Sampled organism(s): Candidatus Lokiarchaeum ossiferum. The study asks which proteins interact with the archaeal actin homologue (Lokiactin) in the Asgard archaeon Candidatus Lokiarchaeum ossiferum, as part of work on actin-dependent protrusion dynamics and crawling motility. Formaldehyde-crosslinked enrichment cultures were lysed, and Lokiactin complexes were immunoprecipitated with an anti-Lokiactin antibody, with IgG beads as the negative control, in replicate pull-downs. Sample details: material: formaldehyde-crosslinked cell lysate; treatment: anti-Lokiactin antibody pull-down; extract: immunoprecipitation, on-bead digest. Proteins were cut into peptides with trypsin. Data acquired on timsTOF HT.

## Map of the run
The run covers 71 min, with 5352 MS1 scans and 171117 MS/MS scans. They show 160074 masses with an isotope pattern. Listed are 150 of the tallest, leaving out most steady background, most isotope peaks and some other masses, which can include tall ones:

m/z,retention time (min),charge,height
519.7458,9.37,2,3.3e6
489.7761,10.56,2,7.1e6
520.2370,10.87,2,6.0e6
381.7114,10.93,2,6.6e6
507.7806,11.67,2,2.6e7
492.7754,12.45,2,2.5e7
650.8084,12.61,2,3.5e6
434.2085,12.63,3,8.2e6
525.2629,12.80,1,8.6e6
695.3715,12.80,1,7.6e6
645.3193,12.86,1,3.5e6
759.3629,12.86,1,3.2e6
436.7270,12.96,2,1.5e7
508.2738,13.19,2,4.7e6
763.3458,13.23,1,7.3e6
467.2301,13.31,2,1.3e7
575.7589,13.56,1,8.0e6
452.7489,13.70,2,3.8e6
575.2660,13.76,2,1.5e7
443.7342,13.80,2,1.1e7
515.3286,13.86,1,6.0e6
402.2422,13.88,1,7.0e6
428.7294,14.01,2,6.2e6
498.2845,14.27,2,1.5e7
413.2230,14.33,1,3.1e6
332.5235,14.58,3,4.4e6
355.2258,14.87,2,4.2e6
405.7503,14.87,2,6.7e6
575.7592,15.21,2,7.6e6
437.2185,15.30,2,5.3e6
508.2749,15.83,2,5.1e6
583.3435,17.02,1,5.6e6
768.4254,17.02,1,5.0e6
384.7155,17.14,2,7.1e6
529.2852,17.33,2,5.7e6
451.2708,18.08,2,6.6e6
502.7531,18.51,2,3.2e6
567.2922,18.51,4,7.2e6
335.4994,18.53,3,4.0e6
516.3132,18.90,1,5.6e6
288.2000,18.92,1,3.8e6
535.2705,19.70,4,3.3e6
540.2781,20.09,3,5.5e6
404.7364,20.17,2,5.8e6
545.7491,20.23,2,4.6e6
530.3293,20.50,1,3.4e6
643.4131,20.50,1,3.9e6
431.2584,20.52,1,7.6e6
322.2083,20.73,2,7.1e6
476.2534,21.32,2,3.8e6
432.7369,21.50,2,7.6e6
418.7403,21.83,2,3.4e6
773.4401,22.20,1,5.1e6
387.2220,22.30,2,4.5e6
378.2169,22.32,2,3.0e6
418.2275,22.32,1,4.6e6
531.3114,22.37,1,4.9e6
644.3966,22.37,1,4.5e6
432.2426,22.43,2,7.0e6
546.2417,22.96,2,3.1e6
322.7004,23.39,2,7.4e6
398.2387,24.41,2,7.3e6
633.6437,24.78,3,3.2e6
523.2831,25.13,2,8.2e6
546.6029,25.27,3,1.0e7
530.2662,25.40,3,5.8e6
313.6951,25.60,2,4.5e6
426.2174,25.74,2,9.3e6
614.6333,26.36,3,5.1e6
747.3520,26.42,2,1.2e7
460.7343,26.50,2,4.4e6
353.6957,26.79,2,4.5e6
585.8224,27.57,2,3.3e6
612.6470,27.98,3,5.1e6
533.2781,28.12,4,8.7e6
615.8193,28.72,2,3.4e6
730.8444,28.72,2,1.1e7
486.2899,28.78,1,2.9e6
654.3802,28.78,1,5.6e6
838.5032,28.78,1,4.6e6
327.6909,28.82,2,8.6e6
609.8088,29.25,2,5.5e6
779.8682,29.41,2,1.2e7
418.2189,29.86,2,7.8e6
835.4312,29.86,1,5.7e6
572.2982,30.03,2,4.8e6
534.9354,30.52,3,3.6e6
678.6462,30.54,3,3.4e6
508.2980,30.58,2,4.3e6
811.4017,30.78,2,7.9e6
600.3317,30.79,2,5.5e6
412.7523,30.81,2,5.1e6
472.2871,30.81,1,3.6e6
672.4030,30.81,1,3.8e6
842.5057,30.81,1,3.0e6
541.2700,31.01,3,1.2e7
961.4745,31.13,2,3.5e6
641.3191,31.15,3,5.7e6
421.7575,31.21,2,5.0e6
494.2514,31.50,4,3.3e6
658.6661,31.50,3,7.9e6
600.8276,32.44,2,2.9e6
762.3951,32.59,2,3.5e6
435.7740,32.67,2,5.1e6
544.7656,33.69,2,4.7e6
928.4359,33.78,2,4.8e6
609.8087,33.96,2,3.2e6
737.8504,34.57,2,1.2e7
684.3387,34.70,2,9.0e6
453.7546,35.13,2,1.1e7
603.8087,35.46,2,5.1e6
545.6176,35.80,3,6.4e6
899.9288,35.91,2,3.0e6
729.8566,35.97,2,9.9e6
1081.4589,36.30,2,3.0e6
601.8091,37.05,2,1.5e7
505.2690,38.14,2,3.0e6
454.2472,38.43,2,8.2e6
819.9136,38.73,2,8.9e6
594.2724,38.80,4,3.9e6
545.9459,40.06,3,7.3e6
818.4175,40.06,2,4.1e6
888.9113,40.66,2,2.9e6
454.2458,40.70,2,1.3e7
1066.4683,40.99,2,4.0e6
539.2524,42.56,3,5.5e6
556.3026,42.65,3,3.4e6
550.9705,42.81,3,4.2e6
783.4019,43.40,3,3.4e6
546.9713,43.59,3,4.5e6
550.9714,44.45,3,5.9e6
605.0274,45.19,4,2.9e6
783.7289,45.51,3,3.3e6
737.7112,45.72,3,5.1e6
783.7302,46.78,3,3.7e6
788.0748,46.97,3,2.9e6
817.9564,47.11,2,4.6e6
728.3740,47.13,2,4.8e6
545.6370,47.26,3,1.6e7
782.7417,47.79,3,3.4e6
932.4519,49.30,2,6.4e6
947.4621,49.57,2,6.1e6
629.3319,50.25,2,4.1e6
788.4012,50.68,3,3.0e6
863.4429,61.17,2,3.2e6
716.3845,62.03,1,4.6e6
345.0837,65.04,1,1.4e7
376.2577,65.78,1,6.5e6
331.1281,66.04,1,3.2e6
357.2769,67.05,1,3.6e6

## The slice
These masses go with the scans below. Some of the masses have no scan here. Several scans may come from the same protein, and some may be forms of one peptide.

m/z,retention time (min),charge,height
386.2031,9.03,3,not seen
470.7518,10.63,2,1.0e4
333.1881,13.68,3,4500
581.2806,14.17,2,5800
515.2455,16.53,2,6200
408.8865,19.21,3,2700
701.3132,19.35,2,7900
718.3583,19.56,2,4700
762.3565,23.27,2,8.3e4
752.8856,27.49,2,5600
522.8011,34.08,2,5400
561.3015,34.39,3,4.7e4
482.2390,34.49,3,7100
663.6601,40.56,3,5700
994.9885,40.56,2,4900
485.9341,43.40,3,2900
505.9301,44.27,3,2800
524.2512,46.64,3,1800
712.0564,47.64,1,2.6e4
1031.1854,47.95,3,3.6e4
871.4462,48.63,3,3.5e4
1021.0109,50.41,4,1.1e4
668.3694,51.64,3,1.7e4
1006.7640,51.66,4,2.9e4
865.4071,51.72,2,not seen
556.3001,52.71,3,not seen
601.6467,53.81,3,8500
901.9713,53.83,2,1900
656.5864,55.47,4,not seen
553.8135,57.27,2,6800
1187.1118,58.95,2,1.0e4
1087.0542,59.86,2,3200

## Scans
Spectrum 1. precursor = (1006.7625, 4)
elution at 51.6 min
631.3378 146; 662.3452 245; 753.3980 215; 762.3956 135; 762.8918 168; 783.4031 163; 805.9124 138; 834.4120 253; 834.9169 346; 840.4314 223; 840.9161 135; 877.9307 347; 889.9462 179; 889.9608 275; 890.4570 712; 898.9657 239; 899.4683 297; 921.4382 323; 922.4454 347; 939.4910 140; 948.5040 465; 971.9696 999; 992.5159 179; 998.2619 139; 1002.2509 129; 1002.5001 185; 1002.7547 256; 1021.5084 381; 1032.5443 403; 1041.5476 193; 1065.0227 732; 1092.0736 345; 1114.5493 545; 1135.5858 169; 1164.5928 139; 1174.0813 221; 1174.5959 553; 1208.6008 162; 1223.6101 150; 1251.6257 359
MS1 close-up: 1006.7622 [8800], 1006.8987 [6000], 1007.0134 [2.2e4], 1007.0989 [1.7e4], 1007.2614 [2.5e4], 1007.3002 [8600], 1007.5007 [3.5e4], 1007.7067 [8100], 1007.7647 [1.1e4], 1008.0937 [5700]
Best match: TFPSVRQSSGLYSLSSVVSVTSSSQPVTCNVAHPATNTK
ID confidence: 0.90
Marked peaks: 971.9696 [y19++] | 1065.0227 [y21++] | 890.4570 [b17-NH3++] | 1114.5493 [y22++] | 948.5040 [b18++] | 1032.5443 [b20-H2O++] | 1021.5084 [y20++] | 877.9307 [y17++] | 834.9169 [y16++ isotope] | 1092.0736 [b21++] | 921.4382 [y18++] | 899.4683 [b17++ isotope] | 889.9608 [b17-H2O++] | 1002.7547 [precursor-NH3++++ isotope] | 834.4120 [y16++] | 662.3452 [b12++] | 898.9657 [b17++] | 840.4314 [b16-H2O++] | 753.3980 [b14-H2O++] | 1041.5476 [b20++] | 1002.5001 [precursor-NH3++++] | 1135.5858 [b22++] | 762.8918 [b14++ isotope] | 631.3378 [y6] | 939.4910 [b18-H2O++] | 805.9124 [b15++] | 762.3956 [b14++] | 840.9161 [b16-NH3++] | 1002.2509 [precursor-H2O++++]

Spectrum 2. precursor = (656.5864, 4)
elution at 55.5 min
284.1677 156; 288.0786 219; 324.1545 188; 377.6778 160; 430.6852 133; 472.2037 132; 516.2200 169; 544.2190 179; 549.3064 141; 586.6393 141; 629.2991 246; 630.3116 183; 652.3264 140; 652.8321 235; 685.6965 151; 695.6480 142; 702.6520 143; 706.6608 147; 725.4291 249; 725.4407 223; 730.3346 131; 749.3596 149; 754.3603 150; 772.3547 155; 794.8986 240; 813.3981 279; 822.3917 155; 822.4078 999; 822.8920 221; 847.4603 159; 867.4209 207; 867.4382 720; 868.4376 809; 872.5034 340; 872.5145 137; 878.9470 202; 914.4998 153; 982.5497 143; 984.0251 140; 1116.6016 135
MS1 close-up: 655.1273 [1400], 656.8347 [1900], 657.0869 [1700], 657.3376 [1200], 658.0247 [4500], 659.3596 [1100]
Best match: YHDAGLPLIGDDLQDQFGATIVHK
ID confidence: 0.90
Source protein: Myo-inositol-1-phosphate synthase GAPDH-like domain-containing protein (NEF87_000715, A0ABY6HLP1)
Marked peaks: 822.4078 [y15++] | 867.4382 [b8] | 872.5034 [y8] | 813.3981 [y15-H2O++] | 725.4291 [y7] | 867.4209 [b16-H2O++] | 878.9470 [y16++] | 544.2190 [b5] | 516.2200 [a5] | 377.6778 [b7++] | 284.1677 [y2] | 754.3603 [b7] | 982.5497 [y9-H2O] | 652.3264 [precursor-NH3++++] | 984.0251 [y18++] | 472.2037 [int(DDLQ)]

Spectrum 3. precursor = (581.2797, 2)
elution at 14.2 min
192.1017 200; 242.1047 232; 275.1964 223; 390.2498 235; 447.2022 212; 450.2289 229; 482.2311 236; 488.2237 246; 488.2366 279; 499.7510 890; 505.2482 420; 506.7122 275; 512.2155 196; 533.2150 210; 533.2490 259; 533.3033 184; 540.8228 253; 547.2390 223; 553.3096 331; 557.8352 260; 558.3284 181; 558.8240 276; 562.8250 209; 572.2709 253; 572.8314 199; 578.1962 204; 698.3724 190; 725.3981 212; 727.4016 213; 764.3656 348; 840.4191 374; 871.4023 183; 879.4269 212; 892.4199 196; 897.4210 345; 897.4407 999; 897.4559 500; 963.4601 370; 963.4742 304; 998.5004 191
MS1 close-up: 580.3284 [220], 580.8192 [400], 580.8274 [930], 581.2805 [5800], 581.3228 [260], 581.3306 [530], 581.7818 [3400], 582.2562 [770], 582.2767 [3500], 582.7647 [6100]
Best match: YTGDTAYSRK
ID confidence: 0.99
Source protein: ATP-dependent RNA helicase SrmB (NEF87_000481, A0ABY6HL95)
Marked peaks: 897.4407 [y8] | 499.7510 [y9++] | 840.4191 [y7] | 553.3096 [y4] | 572.2709 [precursor-H2O++] | 390.2498 [y3] | 725.3981 [y6] | 879.4269 [y8-H2O] | 998.5004 [y9]

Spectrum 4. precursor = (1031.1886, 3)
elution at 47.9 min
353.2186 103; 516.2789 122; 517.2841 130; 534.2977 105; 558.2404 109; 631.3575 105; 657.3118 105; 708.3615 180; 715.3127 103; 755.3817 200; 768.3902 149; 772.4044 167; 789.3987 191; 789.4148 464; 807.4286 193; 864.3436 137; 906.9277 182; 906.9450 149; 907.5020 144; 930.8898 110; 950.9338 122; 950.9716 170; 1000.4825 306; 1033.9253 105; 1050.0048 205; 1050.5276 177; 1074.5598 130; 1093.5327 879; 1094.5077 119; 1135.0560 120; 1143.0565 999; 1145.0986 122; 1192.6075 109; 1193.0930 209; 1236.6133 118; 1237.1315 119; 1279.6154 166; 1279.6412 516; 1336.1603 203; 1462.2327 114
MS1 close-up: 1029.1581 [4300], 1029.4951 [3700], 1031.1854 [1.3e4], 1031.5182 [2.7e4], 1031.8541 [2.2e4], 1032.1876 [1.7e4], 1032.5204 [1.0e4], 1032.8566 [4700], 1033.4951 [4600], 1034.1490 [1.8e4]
Best match: GLYSLSSVVSVTSSSQPVTC[Carbamidomethyl]NVAHPATNTK
ID confidence: 0.90
Marked peaks: 1143.0565 [y22++] | 1093.5327 [y21++] | 1279.6412 [b25++] | 789.4148 [b8-H2O] | 1000.4825 [y19++] | 1050.0048 [y20++] | 1336.1603 [y26++] | 755.3817 [y14++] | 807.4286 [b8] | 708.3615 [b7] | 768.3902 [y7] | 516.2789 [b5-H2O] | 1192.6075 [y23++] | 534.2977 [b5] | 657.3118 [y12++]

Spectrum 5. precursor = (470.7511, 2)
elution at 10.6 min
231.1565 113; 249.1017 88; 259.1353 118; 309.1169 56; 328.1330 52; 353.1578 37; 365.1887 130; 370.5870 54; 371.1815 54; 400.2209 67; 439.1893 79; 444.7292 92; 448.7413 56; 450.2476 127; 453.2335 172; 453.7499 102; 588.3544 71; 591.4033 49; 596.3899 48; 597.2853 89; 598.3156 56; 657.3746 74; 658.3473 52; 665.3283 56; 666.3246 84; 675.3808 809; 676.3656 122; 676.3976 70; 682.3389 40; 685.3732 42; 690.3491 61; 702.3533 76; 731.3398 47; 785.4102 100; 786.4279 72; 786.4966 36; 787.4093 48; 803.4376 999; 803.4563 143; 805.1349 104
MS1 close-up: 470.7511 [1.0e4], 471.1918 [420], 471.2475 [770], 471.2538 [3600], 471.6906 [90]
Best match: HQSQAITR
ID confidence: 0.99
Source protein: ATP-dependent RNA helicase SrmB (NEF87_000481, A0ABY6HL95)
Marked peaks: 803.4376 [y7] | 675.3808 [y6] | 249.1017 [b2-NH3] | 657.3746 [y6-H2O] | 588.3544 [y5] | 400.2209 [int(SQAI)] | 658.3473 [y6-NH3] | 353.1578 [b3]

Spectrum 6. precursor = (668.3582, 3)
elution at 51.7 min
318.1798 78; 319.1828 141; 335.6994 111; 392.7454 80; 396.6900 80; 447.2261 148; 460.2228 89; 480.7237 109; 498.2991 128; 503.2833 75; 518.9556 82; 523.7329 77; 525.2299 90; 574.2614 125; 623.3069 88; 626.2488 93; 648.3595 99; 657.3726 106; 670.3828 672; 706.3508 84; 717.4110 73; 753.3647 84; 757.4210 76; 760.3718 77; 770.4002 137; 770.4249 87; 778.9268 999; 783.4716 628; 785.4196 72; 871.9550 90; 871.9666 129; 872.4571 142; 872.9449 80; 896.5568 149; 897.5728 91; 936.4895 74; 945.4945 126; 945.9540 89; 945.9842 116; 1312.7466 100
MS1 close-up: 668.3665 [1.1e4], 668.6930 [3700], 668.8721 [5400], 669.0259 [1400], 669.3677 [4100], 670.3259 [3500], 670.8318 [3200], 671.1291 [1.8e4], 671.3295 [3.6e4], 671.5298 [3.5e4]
Best match: IFGEPFTNNSLITATHIK
ID confidence: 0.99
Source protein: ATP-dependent RNA helicase SrmB (NEF87_000481, A0ABY6HL95)
Marked peaks: 778.9268 [y14++] | 670.3828 [y6] | 783.4716 [y7] | 896.5568 [y8] | 447.2261 [b4] | 872.4571 [y16++ isotope] | 770.4002 [y14-NH3++] | 498.2991 [y4] | 945.4945 [y17++] | 574.2614 [int(PFTNN)] | 335.6994 [y6++] | 1312.7466 [y12] | 648.3595 [y12-NH3++] | 871.9550 [y16++] | 460.2228 [int(PFTN)] | 318.1798 [b3] | 936.4895 [y17-H2O++]

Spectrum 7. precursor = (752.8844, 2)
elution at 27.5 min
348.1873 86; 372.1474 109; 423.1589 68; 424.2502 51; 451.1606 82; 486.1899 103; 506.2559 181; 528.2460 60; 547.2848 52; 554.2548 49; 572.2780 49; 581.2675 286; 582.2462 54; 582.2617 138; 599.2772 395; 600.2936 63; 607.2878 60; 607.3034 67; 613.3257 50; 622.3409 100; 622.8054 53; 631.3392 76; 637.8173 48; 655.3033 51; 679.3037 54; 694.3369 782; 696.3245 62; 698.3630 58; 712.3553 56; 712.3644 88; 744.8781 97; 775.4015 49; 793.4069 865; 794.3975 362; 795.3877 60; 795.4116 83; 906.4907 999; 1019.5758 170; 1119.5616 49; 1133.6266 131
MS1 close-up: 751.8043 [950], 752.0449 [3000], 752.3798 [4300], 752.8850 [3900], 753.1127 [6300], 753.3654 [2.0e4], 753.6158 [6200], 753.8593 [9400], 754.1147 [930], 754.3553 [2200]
Best match: ENQNIIVSTGTGSGK
ID confidence: 0.99
Source protein: ATP-dependent RNA helicase SrmB (NEF87_000481, A0ABY6HL95)
Marked peaks: 906.4907 [y10] | 793.4069 [y9] | 694.3369 [y8] | 599.2772 [b5] | 794.3975 [b7-NH3] | 581.2675 [b5-H2O] | 506.2559 [y6] | 1019.5758 [y11] | 1133.6266 [y12] | 372.1474 [b3] | 486.1899 [b4] | 622.3409 [y13-H2O++] | 712.3644 [b6] | 348.1873 [y4] | 631.3392 [y13++] | 607.3034 [y7] | 582.2462 [b5-NH3] | 775.4015 [y9-H2O]

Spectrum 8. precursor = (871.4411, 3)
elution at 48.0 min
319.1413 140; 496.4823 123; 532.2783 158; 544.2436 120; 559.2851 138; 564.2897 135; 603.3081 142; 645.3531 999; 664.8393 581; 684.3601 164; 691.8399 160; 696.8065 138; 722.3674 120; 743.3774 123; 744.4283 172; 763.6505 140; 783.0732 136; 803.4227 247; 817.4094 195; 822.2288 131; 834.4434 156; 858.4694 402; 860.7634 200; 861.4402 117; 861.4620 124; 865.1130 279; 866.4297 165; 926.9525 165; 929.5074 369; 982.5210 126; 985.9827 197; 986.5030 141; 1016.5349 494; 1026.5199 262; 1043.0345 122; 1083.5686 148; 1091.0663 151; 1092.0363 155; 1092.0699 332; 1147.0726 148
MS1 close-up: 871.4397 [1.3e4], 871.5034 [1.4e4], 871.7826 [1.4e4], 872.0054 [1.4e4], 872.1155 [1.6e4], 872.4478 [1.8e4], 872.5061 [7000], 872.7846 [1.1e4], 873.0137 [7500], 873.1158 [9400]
Best match: not identified

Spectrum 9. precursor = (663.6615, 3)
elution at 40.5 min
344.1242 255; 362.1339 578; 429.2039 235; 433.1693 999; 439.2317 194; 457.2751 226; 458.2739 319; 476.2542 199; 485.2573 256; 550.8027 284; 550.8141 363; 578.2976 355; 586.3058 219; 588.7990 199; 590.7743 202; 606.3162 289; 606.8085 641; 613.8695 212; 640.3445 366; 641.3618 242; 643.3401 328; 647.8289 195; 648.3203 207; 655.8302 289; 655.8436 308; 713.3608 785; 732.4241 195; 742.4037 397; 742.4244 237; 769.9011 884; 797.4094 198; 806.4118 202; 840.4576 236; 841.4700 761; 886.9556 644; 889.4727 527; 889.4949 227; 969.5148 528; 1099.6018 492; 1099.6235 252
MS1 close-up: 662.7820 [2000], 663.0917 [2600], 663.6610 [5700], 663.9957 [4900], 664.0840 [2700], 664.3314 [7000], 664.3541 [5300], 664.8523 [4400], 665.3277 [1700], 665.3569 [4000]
Best match: ESYALDVGGGAESLNTIHR
ID confidence: 0.90
Source protein: Myo-inositol-1-phosphate synthase GAPDH-like domain-containing protein (NEF87_000715, A0ABY6HLP1)
Marked peaks: 433.1693 [b4-H2O] | 769.9011 [y15++] | 713.3608 [y14++] | 886.9556 [y17++] | 362.1339 [b3-H2O] | 969.5148 [y8] | 640.3445 [y5] | 655.8436 [y13++] | 606.3162 [y12++] | 485.2573 [y8++] | 840.4576 [y7] | 476.2542 [y8-H2O++]

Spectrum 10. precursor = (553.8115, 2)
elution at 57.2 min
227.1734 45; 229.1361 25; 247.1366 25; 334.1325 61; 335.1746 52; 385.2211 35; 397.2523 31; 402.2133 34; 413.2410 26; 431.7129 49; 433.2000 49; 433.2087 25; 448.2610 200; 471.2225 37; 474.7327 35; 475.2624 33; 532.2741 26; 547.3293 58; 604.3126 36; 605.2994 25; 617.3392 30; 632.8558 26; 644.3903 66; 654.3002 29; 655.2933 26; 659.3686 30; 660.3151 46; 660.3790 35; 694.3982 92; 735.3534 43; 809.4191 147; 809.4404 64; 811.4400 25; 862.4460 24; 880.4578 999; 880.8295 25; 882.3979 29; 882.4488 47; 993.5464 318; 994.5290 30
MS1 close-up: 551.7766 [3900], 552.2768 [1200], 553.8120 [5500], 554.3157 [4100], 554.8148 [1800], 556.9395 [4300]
Best match: LLADFVLGMK
ID confidence: 0.90
Source protein: Myo-inositol-1-phosphate synthase GAPDH-like domain-containing protein (NEF87_000715, A0ABY6HLP1)
Marked peaks: 880.4578 [y8] | 993.5464 [y9] | 448.2610 [y4] | 809.4191 [y7] | 694.3982 [y6] | 547.3293 [y5] | 335.1746 [y3] | 227.1734 [b2] | 659.3686 [b6] | 413.2410 [b4] | 433.2087 [int(ADFV)] | 862.4460 [y8-H2O]

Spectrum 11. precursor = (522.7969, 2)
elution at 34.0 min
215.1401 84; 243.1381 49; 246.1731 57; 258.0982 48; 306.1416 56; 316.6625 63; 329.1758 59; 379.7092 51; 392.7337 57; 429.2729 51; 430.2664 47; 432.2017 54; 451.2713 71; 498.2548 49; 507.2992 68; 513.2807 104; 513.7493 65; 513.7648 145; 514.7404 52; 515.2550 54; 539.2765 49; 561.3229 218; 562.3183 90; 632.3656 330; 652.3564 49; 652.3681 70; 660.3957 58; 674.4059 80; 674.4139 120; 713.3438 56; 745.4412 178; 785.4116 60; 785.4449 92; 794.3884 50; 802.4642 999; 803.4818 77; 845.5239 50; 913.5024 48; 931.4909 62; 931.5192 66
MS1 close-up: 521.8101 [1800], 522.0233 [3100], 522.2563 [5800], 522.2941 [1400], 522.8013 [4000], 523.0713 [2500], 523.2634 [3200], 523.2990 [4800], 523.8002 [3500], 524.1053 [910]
Best match: LEQITLEAK
ID confidence: 0.99
Source protein: ATP-dependent RNA helicase SrmB (NEF87_000481, A0ABY6HL95)
Marked peaks: 802.4642 [y7] | 561.3229 [y5] | 785.4449 [y7-NH3] | 215.1401 [a2] | 674.4059 [y6] | 392.7337 [y7-H2O++] | 913.5024 [y8-H2O]

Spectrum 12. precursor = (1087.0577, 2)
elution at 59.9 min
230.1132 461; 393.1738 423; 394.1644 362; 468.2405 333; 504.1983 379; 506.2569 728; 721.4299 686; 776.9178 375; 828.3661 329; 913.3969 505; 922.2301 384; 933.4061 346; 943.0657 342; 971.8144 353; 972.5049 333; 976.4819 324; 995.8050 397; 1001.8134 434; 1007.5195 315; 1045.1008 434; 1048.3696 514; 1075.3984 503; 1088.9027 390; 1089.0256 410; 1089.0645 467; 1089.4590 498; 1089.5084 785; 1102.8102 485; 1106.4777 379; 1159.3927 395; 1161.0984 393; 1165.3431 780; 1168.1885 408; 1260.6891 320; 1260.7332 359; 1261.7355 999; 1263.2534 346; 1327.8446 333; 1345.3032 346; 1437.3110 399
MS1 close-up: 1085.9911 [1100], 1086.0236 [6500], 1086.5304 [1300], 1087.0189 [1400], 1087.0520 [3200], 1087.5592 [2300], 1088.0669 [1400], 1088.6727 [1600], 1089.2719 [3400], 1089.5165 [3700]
Best match: TQYIDYEPEITVYGILQK
ID confidence: 0.90
Source protein: Vitamin B12 import ATP-binding protein BtuD (NEF87_002720, A0ABY6HSE9)
Marked peaks: 506.2569 [b4] | 721.4299 [y6] | 913.3969 [b7] | 230.1132 [b2] | 393.1738 [b3] | 776.9178 [y13++] | 1260.7332 [y11] | 972.5049 [y16++]

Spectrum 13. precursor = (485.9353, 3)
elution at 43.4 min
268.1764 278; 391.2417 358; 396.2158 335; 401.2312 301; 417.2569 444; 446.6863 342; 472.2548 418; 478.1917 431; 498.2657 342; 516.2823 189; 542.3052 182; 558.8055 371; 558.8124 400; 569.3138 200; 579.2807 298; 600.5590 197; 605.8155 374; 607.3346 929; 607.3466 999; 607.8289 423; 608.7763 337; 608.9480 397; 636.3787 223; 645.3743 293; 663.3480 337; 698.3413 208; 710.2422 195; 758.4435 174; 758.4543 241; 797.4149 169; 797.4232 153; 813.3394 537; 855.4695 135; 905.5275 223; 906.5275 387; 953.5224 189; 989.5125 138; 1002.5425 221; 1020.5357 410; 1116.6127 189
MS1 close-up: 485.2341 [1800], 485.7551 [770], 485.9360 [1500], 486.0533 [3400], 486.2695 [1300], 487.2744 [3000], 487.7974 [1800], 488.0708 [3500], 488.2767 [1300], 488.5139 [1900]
Best match: IEPPNFLLDNRK
ID confidence: 0.99
Source protein: ATP-dependent RNA helicase SrmB (NEF87_000481, A0ABY6HL95)
Marked peaks: 607.3346 [y10++] | 417.2569 [y3] | 472.2548 [int(PNFL)] | 558.8124 [y9++] | 663.3480 [y11-NH3++] | 645.3743 [y5] | 758.4543 [y6] | 905.5275 [y7] | 1002.5425 [y8-NH3] | 698.3413 [b6] | 1116.6127 [y9]

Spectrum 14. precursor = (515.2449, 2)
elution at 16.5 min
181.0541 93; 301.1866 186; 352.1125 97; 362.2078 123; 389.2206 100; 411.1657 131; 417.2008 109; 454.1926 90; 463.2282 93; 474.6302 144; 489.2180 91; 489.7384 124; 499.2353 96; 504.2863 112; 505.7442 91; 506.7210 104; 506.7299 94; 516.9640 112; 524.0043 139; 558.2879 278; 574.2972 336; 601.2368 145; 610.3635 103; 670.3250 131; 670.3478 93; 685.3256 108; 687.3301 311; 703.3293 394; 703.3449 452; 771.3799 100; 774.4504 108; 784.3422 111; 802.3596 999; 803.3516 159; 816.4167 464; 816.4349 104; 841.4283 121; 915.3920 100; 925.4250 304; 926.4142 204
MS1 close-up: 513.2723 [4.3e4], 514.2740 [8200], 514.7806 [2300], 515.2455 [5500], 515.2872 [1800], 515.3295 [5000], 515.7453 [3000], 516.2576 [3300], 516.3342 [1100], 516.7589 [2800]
Best match: NLDEEQPGK
ID confidence: 0.99
Source protein: ATP-dependent RNA helicase SrmB (NEF87_000481, A0ABY6HL95)
Marked peaks: 802.3596 [y7] | 687.3301 [y6] | 558.2879 [y5] | 301.1866 [y3] | 784.3422 [y7-H2O] | 506.7299 [precursor-NH3++] | 454.1926 [b4-H2O]

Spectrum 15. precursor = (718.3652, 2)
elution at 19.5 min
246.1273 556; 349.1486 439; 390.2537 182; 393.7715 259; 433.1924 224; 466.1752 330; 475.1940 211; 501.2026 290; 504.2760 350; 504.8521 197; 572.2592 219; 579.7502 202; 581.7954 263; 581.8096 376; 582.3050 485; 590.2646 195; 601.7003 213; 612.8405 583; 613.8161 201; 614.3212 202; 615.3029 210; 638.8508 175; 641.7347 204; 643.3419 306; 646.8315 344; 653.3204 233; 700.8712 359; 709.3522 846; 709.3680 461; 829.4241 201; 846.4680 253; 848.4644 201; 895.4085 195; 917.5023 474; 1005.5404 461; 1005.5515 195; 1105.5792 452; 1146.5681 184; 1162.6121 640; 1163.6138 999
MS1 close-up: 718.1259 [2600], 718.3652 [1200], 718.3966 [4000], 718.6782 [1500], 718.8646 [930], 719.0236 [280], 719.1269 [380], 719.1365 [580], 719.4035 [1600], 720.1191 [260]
Best match: C[Carbamidomethyl]IGTSATIQDNKK
ID confidence: 0.90
Source protein: ATP-dependent RNA helicase SrmB (NEF87_000481, A0ABY6HL95)
Marked peaks: 709.3522 [precursor-H2O++] | 1162.6121 [y11] | 246.1273 [a2] | 917.5023 [y8] | 1105.5792 [y10] | 581.8096 [y11++] | 504.2760 [y4] | 501.2026 [b5-H2O] | 846.4680 [y7] | 572.2592 [b6-H2O] | 615.3029 [y5-NH3] | 614.3212 [y5-H2O] | 590.2646 [b6]

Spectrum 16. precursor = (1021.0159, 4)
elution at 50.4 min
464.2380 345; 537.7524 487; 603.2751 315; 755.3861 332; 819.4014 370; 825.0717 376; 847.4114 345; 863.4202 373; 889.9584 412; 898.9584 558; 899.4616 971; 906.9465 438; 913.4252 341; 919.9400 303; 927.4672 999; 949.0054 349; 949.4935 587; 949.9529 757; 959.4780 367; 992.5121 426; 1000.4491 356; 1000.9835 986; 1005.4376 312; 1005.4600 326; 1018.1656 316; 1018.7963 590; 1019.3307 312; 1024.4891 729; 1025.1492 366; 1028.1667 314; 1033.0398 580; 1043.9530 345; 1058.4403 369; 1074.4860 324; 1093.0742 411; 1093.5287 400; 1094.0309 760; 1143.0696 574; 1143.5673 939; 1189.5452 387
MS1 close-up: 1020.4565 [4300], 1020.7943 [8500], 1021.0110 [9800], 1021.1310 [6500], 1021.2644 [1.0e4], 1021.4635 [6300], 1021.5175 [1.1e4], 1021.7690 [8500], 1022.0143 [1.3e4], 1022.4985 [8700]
Compared with scan 1, this peptide measures about 57.01 Da heavier. Recurring here: that scan's b17++. Moved by the same mass, divided by the ion's charge: scan 1's y18++ to 949.9529, y21++ to 1093.5287, y22++ to 1143.0696.
Best match: TFPSVRQSSGLYSLSSVVSVTSSSQPVTC[Carbamidomethyl]NVAHPATNTK
ID confidence: 0.60
Marked peaks: 899.4616 [b17++ isotope] | 1143.5673 [b11-NH3] | 1094.0309 [y21++ isotope] | 949.9529 [y18++] | 1033.0398 [b20-NH3++] | 1143.0696 [y22++] | 898.9584 [b17++] | 889.9584 [b17-H2O++] | 1093.5287 [y21++] | 819.4014 [y15++] | 755.3861 [y14++]

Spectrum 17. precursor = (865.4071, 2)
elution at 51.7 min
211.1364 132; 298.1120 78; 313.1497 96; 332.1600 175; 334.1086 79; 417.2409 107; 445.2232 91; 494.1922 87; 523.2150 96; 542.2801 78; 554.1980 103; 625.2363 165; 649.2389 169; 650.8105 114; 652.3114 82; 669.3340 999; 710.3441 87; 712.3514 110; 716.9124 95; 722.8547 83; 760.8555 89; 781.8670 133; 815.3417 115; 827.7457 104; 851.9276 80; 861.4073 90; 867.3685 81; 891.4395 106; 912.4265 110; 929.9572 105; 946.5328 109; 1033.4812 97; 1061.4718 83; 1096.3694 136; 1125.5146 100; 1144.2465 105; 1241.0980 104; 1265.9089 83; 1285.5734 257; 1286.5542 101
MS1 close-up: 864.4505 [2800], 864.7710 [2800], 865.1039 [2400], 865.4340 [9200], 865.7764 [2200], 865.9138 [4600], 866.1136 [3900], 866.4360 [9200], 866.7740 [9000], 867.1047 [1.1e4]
Best match: SMLIC[Carbamidomethyl]DNGGIPFYSR
ID confidence: 0.90
Source protein: Roadblock/LC7 domain-containing protein (NEF87_004756, A0ABY6HYQ6)
Marked peaks: 669.3340 [y5] | 1285.5734 [y11] | 332.1600 [b3] | 1125.5146 [y10] | 1033.4812 [a10] | 1061.4718 [b10] | 652.3114 [y5-NH3]

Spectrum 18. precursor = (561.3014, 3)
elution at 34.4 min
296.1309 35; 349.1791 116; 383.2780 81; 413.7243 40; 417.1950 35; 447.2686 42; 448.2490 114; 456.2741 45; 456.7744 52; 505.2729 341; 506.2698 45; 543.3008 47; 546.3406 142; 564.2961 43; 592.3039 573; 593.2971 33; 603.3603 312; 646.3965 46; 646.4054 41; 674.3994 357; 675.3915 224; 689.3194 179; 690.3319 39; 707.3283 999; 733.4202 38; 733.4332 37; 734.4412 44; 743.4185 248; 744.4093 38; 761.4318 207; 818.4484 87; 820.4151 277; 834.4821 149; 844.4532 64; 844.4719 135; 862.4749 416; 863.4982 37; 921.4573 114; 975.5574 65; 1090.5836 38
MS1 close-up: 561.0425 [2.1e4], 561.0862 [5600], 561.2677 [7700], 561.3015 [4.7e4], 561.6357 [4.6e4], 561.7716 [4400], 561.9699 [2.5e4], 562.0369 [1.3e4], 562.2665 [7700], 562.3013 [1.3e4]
Best match: GLIYRASTFASGVPSR
ID confidence: 0.40
Marked peaks: 862.4749 [b8] | 674.3994 [b6] | 505.2729 [b9++] | 603.3603 [b5] | 820.4151 [y8] | 743.4185 [b7-H2O] | 761.4318 [b7] | 834.4821 [a8] | 546.3406 [int(LIYR)] | 844.4719 [b8-H2O] | 447.2686 [b4] | 646.4054 [a6] | 744.4093 [b7-NH3] | 733.4332 [a7]

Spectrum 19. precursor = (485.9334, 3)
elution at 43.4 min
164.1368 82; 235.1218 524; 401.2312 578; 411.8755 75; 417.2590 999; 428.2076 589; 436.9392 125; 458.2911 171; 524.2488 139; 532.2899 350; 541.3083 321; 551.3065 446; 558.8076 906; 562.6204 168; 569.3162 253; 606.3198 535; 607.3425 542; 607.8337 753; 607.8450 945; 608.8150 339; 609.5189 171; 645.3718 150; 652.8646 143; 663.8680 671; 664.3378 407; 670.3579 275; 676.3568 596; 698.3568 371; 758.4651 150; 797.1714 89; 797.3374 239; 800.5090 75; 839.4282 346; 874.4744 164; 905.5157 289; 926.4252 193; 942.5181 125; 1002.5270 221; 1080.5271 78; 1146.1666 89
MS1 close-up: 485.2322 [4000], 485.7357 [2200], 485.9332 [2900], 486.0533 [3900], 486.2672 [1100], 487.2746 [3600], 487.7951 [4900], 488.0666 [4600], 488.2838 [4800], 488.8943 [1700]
The same precursor as scan 13 and at about the same time. The peaks in common include that scan's b6, y3, y5, y6, y7, y9++ and y10++.
Best match: IEPPNFLLDNRK
ID confidence: 0.99
Source protein: ATP-dependent RNA helicase SrmB (NEF87_000481, A0ABY6HL95)
Marked peaks: 417.2590 [y3] | 558.8076 [y9++] | 607.3425 [y10++] | 698.3568 [b6] | 532.2899 [y4] | 905.5157 [y7] | 670.3579 [a6] | 569.3162 [int(PPNFL)] | 1002.5270 [y8-NH3] | 645.3718 [y5] | 758.4651 [y6]

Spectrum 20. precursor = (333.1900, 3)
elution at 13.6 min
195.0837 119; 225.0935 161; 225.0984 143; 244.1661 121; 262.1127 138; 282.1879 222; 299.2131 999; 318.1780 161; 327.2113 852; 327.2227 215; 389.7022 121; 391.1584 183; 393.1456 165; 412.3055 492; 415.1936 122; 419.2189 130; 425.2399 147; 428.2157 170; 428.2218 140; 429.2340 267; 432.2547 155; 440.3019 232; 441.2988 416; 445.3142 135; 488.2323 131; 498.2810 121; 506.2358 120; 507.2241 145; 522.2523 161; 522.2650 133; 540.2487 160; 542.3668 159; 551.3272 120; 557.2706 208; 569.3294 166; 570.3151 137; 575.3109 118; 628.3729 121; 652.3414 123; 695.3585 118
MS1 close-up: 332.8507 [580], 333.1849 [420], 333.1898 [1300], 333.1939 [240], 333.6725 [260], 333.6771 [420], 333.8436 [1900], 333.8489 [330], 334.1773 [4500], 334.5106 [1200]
Best match: no confident match

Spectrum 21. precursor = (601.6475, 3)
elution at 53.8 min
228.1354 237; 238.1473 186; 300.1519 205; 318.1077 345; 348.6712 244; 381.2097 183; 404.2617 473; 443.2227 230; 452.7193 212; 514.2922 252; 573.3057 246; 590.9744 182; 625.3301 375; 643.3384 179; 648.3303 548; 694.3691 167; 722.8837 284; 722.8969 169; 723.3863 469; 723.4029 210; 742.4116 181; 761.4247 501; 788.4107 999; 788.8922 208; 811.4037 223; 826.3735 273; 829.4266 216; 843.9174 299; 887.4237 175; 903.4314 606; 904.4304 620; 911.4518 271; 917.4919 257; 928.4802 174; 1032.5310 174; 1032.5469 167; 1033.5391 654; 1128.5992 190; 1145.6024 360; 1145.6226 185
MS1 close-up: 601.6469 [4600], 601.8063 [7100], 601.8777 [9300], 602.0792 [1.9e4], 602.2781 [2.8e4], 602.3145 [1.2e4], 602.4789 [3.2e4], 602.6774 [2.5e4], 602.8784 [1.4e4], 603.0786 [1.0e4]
Best match: VQMGEILDGVIDETRK
ID confidence: 0.99
Source protein: Myo-inositol-1-phosphate synthase GAPDH-like domain-containing protein (NEF87_000715, A0ABY6HLP1)
Marked peaks: 788.4107 [y14++] | 648.3303 [y5] | 761.4247 [y6] | 404.2617 [y3] | 723.3863 [y13++ isotope] | 843.9174 [y15-NH3++] | 722.8837 [y13++] | 917.4919 [y8] | 573.3057 [y10++] | 228.1354 [b2] | 1128.5992 [y10-NH3] | 1145.6226 [y10] | 381.2097 [y6++] | 1032.5310 [y9] | 694.3691 [y12++]

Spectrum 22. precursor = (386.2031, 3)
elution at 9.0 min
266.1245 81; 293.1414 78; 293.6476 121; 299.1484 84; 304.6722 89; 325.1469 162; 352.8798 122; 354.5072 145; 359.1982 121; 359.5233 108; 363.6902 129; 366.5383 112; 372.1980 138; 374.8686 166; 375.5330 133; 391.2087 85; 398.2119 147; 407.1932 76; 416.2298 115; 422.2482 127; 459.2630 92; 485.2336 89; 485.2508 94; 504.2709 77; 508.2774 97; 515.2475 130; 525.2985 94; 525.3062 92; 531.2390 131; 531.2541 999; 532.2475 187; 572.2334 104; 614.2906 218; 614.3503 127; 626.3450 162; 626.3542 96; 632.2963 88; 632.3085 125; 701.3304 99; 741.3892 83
Best match: TRTGDTSYKK
ID confidence: 0.90
Source protein: ATP-dependent RNA helicase SrmB (NEF87_000481, A0ABY6HL95)
Marked peaks: 531.2541 [b5] | 614.2906 [b6-H2O] | 398.2119 [b4-H2O] | 359.1982 [b3] | 416.2298 [b4] | 701.3304 [b7-H2O] | 508.2774 [y4-NH3] | 626.3542 [y5] | 525.3062 [y4] | 304.6722 [y5-H2O++] | 632.2963 [b6] | 741.3892 [y6] | 266.1245 [b5++]

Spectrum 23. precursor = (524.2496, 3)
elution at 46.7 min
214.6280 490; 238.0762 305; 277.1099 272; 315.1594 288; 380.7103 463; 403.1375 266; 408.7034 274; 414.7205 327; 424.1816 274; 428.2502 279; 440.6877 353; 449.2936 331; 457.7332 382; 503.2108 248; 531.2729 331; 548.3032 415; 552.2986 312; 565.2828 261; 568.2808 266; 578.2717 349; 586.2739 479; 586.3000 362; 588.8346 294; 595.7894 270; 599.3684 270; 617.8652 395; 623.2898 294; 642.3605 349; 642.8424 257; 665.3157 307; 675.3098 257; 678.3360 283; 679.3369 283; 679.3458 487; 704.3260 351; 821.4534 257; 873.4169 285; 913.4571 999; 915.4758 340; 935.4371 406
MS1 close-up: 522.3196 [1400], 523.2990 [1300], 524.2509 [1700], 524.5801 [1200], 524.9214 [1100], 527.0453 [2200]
Best match: YAFEFPHMSSINK
ID confidence: 0.90
Source protein: ATP-dependent RNA helicase SrmB (NEF87_000481, A0ABY6HL95)
Marked peaks: 913.4571 [y8] | 679.3458 [y6] | 586.2739 [y10-H2O++] | 548.3032 [y5] | 704.3260 [y12++] | 531.2729 [y5-NH3] | 408.7034 [y7++] | 503.2108 [b8-H2O++]

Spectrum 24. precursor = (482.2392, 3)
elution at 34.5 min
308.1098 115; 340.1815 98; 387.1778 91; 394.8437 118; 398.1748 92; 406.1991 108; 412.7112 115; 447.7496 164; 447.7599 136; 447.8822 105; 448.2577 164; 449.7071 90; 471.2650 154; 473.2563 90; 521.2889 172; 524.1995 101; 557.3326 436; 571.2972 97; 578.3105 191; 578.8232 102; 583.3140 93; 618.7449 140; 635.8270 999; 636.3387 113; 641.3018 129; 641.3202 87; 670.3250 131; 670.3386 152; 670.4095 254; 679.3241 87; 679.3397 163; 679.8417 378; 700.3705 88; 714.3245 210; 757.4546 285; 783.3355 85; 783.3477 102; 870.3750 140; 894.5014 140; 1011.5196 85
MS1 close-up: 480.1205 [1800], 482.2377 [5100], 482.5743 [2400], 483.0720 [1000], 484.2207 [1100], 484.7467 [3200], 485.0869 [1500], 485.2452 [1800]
Best match: SSDNFHSLPLEAK
ID confidence: 0.99
Source protein: Uncharacterized protein (NEF87_002801, A0ABY6HV94)
Marked peaks: 635.8270 [y11++] | 557.3326 [y5] | 757.4546 [y7] | 670.4095 [y6] | 578.3105 [y10++] | 521.2889 [y9++] | 679.3397 [y12++] | 670.3386 [y12-H2O++] | 894.5014 [y8] | 870.3750 [b8-H2O] | 447.7599 [y8++] | 641.3018 [b12-NH3++]

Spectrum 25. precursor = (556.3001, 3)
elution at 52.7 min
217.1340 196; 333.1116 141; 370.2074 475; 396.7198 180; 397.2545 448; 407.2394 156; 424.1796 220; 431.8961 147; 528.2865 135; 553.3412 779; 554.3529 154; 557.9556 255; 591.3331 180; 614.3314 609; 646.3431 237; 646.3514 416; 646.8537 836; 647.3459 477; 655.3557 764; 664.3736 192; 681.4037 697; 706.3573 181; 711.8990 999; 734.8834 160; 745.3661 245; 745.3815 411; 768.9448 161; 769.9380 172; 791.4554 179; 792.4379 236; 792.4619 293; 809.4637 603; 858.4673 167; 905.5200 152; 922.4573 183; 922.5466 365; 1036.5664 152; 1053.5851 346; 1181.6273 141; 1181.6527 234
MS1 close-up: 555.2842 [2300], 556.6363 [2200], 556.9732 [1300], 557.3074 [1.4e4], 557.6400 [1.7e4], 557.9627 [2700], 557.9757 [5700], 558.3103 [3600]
Best match: MILQQMLQQGVHIK
ID confidence: 0.90
Source protein: Myo-inositol-1-phosphate synthase GAPDH-like domain-containing protein (NEF87_000715, A0ABY6HLP1)
Marked peaks: 711.8990 [y12++] | 553.3412 [y5] | 655.3557 [y11++] | 681.4037 [y6] | 614.3314 [b5] | 809.4637 [y7] | 370.2074 [int(LQQ)] | 397.2545 [y3] | 922.5466 [y8] | 1053.5851 [y9] | 745.3661 [b6] | 792.4379 [y7-NH3] | 1181.6527 [y10] | 217.1340 [a2] | 664.3736 [y6-NH3] | 396.7198 [y7-NH3++] | 591.3331 [y10++] | 858.4673 [b7] | 407.2394 [int(GVHI)] | 905.5200 [y8-NH3] | 1036.5664 [y9-NH3]

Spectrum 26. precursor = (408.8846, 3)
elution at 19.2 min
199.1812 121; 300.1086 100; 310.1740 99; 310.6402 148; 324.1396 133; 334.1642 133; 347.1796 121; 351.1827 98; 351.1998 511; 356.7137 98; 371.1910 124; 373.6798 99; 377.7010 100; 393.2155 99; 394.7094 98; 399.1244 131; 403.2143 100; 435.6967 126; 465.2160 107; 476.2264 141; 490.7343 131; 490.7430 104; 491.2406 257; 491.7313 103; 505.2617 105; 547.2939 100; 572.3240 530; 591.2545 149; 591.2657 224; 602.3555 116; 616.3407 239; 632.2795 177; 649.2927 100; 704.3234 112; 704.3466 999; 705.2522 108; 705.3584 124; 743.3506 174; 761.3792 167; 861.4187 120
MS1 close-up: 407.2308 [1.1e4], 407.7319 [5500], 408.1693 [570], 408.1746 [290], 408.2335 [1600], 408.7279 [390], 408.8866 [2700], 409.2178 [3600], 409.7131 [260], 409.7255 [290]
Best match: no reliable match

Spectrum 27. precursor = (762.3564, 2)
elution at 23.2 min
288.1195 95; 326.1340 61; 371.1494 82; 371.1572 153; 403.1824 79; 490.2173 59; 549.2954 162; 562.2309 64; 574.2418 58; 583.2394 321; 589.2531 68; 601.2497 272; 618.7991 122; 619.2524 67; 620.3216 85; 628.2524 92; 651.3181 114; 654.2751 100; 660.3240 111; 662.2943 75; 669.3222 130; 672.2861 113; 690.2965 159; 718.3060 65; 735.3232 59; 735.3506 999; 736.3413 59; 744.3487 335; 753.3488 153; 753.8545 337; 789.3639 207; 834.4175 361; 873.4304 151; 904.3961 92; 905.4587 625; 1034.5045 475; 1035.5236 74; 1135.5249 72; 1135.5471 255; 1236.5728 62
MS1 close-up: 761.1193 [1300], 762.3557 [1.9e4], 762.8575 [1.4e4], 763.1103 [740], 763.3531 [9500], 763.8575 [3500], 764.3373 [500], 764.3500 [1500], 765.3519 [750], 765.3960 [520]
Best match: GETTTEAVDATTAEK
ID confidence: 0.75
Marked peaks: 735.3506 [y7] | 905.4587 [y9] | 1034.5045 [y10] | 834.4175 [y8] | 753.8545 [precursor-NH3++] | 601.2497 [b6-H2O] | 1135.5471 [y11] | 789.3639 [b8] | 549.2954 [y5] | 690.2965 [b7] | 753.3488 [precursor-H2O++] | 371.1572 [b4-H2O] | 669.3222 [y13++] | 618.7991 [y12++] | 672.2861 [b7-H2O] | 660.3240 [y13-H2O++] | 288.1195 [b3] | 904.3961 [b9] | 620.3216 [y6] | 403.1824 [int(TTEA)] | 619.2524 [b6] | 1236.5728 [y12] | 490.2173 [b5]

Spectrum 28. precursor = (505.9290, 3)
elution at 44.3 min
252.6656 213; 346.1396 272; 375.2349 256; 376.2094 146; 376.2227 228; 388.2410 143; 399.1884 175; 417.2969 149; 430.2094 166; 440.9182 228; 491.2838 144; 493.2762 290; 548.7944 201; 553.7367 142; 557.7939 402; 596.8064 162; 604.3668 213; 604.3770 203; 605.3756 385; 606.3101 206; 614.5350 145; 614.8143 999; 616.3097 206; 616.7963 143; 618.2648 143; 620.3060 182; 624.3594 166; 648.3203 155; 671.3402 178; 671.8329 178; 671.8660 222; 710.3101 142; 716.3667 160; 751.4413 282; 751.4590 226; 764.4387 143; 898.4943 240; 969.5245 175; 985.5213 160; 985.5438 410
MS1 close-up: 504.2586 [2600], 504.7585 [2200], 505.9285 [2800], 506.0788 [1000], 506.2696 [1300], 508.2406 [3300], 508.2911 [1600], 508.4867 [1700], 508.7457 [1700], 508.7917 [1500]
Best match: SSLNESFFTSLRK
ID confidence: 0.99
Source protein: Uncharacterized protein (NEF87_003837, A0ABY6HVK3)
Marked peaks: 614.8143 [y10++] | 985.5438 [y8] | 557.7939 [y9++] | 493.2762 [y8++] | 751.4413 [y6] | 898.4943 [y7] | 376.2227 [y6++] | 606.3101 [y10-NH3++] | 604.3770 [y5] | 548.7944 [y9-H2O++] | 618.2648 [b6]

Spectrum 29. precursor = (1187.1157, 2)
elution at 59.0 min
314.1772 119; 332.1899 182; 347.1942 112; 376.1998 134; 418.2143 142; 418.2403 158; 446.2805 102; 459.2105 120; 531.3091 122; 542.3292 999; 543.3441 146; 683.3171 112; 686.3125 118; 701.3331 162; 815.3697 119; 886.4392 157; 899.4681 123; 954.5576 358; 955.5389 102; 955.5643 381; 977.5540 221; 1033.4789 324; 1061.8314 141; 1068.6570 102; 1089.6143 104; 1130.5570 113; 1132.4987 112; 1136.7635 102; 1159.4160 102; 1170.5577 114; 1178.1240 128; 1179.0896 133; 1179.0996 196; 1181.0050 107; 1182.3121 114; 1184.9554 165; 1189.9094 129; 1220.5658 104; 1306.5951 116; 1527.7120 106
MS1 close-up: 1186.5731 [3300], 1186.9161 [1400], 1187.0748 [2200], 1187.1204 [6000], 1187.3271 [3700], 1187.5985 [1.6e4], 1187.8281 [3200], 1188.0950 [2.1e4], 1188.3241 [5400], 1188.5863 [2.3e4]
Best match: IDTEELNAFDGTLPTTIPIANK
ID confidence: 0.90
Source protein: ATP-dependent RNA helicase SrmB (NEF87_000481, A0ABY6HL95)
Marked peaks: 542.3292 [y5] | 955.5643 [y9 isotope] | 954.5576 [y9] | 1033.4789 [b9] | 332.1899 [y3] | 701.3331 [b6] | 1178.1240 [precursor-H2O++] | 459.2105 [b4] | 815.3697 [b7] | 1306.5951 [b12] | 1130.5570 [y21++] | 683.3171 [b6-H2O]

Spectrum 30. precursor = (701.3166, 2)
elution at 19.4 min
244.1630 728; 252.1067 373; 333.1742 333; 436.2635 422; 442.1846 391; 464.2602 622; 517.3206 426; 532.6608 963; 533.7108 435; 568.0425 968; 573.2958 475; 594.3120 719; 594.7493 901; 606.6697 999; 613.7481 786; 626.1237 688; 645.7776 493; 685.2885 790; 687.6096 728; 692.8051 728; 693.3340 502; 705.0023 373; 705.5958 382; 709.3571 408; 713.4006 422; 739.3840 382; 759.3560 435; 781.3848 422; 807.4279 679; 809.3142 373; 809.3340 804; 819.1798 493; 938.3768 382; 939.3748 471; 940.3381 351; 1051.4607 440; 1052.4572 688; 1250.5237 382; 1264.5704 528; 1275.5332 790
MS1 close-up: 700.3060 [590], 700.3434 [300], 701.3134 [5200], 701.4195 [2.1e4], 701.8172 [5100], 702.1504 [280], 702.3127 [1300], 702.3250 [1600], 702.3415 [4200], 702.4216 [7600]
Best match: HNVIESTC[Carbamidomethyl]GC[Carbamidomethyl]PK
ID confidence: 0.99
Source protein: ATP-dependent RNA helicase SrmB (NEF87_000481, A0ABY6HL95)
Marked peaks: 809.3340 [y7] | 244.1630 [y2] | 692.8051 [precursor-NH3++] | 464.2602 [b4] | 1264.5704 [y11] | 1051.4607 [y9] | 781.3848 [b7] | 938.3768 [y8] | 252.1067 [b2]

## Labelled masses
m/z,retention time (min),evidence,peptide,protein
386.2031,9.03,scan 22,TRTGDTSYKK,ATP-dependent RNA helicase SrmB (A0ABY6HL95)
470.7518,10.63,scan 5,HQSQAITR,ATP-dependent RNA helicase SrmB (A0ABY6HL95)
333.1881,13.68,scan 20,unassigned,-
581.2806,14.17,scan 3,YTGDTAYSRK,ATP-dependent RNA helicase SrmB (A0ABY6HL95)
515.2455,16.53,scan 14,NLDEEQPGK,ATP-dependent RNA helicase SrmB (A0ABY6HL95)
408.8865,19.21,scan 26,unassigned,-
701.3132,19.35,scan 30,HNVIESTC[Carbamidomethyl]GC[Carbamidomethyl]PK,ATP-dependent RNA helicase SrmB (A0ABY6HL95)
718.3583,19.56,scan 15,C[Carbamidomethyl]IGTSATIQDNKK,ATP-dependent RNA helicase SrmB (A0ABY6HL95)
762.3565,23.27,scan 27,GETTTEAVDATTAEK (uncertain),-
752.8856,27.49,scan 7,ENQNIIVSTGTGSGK,ATP-dependent RNA helicase SrmB (A0ABY6HL95)
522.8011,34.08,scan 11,LEQITLEAK,ATP-dependent RNA helicase SrmB (A0ABY6HL95)
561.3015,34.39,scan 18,GLIYRASTFASGVPSR (only a guess),-
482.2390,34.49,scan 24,SSDNFHSLPLEAK,Uncharacterized protein (A0ABY6HV94)
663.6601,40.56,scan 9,ESYALDVGGGAESLNTIHR,Myo-inositol-1-phosphate synthase GAPDH-like domain-containing protein (A0ABY6HLP1)
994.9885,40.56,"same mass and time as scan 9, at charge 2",ESYALDVGGGAESLNTIHR,Myo-inositol-1-phosphate synthase GAPDH-like domain-containing protein (A0ABY6HLP1)
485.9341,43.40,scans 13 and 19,IEPPNFLLDNRK,ATP-dependent RNA helicase SrmB (A0ABY6HL95)
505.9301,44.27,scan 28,SSLNESFFTSLRK,Uncharacterized protein (A0ABY6HVK3)
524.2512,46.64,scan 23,YAFEFPHMSSINK,ATP-dependent RNA helicase SrmB (A0ABY6HL95)
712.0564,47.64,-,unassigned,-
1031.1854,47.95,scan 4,GLYSLSSVVSVTSSSQPVTC[Carbamidomethyl]NVAHPATNTK,-
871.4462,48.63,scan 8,unassigned,-
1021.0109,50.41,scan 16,TFPSVRQSSGLYSLSSVVSVTSSSQPVTC[Carbamidomethyl]NVAHPATNTK (uncertain),-
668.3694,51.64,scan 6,IFGEPFTNNSLITATHIK,ATP-dependent RNA helicase SrmB (A0ABY6HL95)
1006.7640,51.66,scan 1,TFPSVRQSSGLYSLSSVVSVTSSSQPVTCNVAHPATNTK,-
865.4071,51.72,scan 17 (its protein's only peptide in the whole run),SMLIC[Carbamidomethyl]DNGGIPFYSR,Roadblock/LC7 domain-containing protein (A0ABY6HYQ6) (rests on one peptide)
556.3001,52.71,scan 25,MILQQMLQQGVHIK,Myo-inositol-1-phosphate synthase GAPDH-like domain-containing protein (A0ABY6HLP1)
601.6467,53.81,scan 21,VQMGEILDGVIDETRK,Myo-inositol-1-phosphate synthase GAPDH-like domain-containing protein (A0ABY6HLP1)
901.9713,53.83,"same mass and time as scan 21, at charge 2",VQMGEILDGVIDETRK,Myo-inositol-1-phosphate synthase GAPDH-like domain-containing protein (A0ABY6HLP1)
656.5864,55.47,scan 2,YHDAGLPLIGDDLQDQFGATIVHK,Myo-inositol-1-phosphate synthase GAPDH-like domain-containing protein (A0ABY6HLP1)
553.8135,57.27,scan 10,LLADFVLGMK,Myo-inositol-1-phosphate synthase GAPDH-like domain-containing protein (A0ABY6HLP1)
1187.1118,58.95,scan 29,IDTEELNAFDGTLPTTIPIANK,ATP-dependent RNA helicase SrmB (A0ABY6HL95)
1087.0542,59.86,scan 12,TQYIDYEPEITVYGILQK,Vitamin B12 import ATP-binding protein BtuD (A0ABY6HSE9)

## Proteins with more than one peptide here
- Scans 2, 9, 10, 21 and 25: 5 peptides of Myo-inositol-1-phosphate synthase GAPDH-like domain-containing protein (NEF87_000715, A0ABY6HLP1). These scans cover residues 131-146, 214-270 and 385-394 of its 395 residues.
- Scans 3, 5, 6, 7, 11, 13, 14, 15, 19, 22, 23, 29 and 30: 12 peptides of ATP-dependent RNA helicase SrmB (NEF87_000481, A0ABY6HL95). These scans cover residues 95-102, 106-120, 177-186, 285-297, 314-331, 348-369, 524-532, 577-588, 1101-1112, 1230-1239, 1378-1390 and 1652-1660 of its 1783 residues.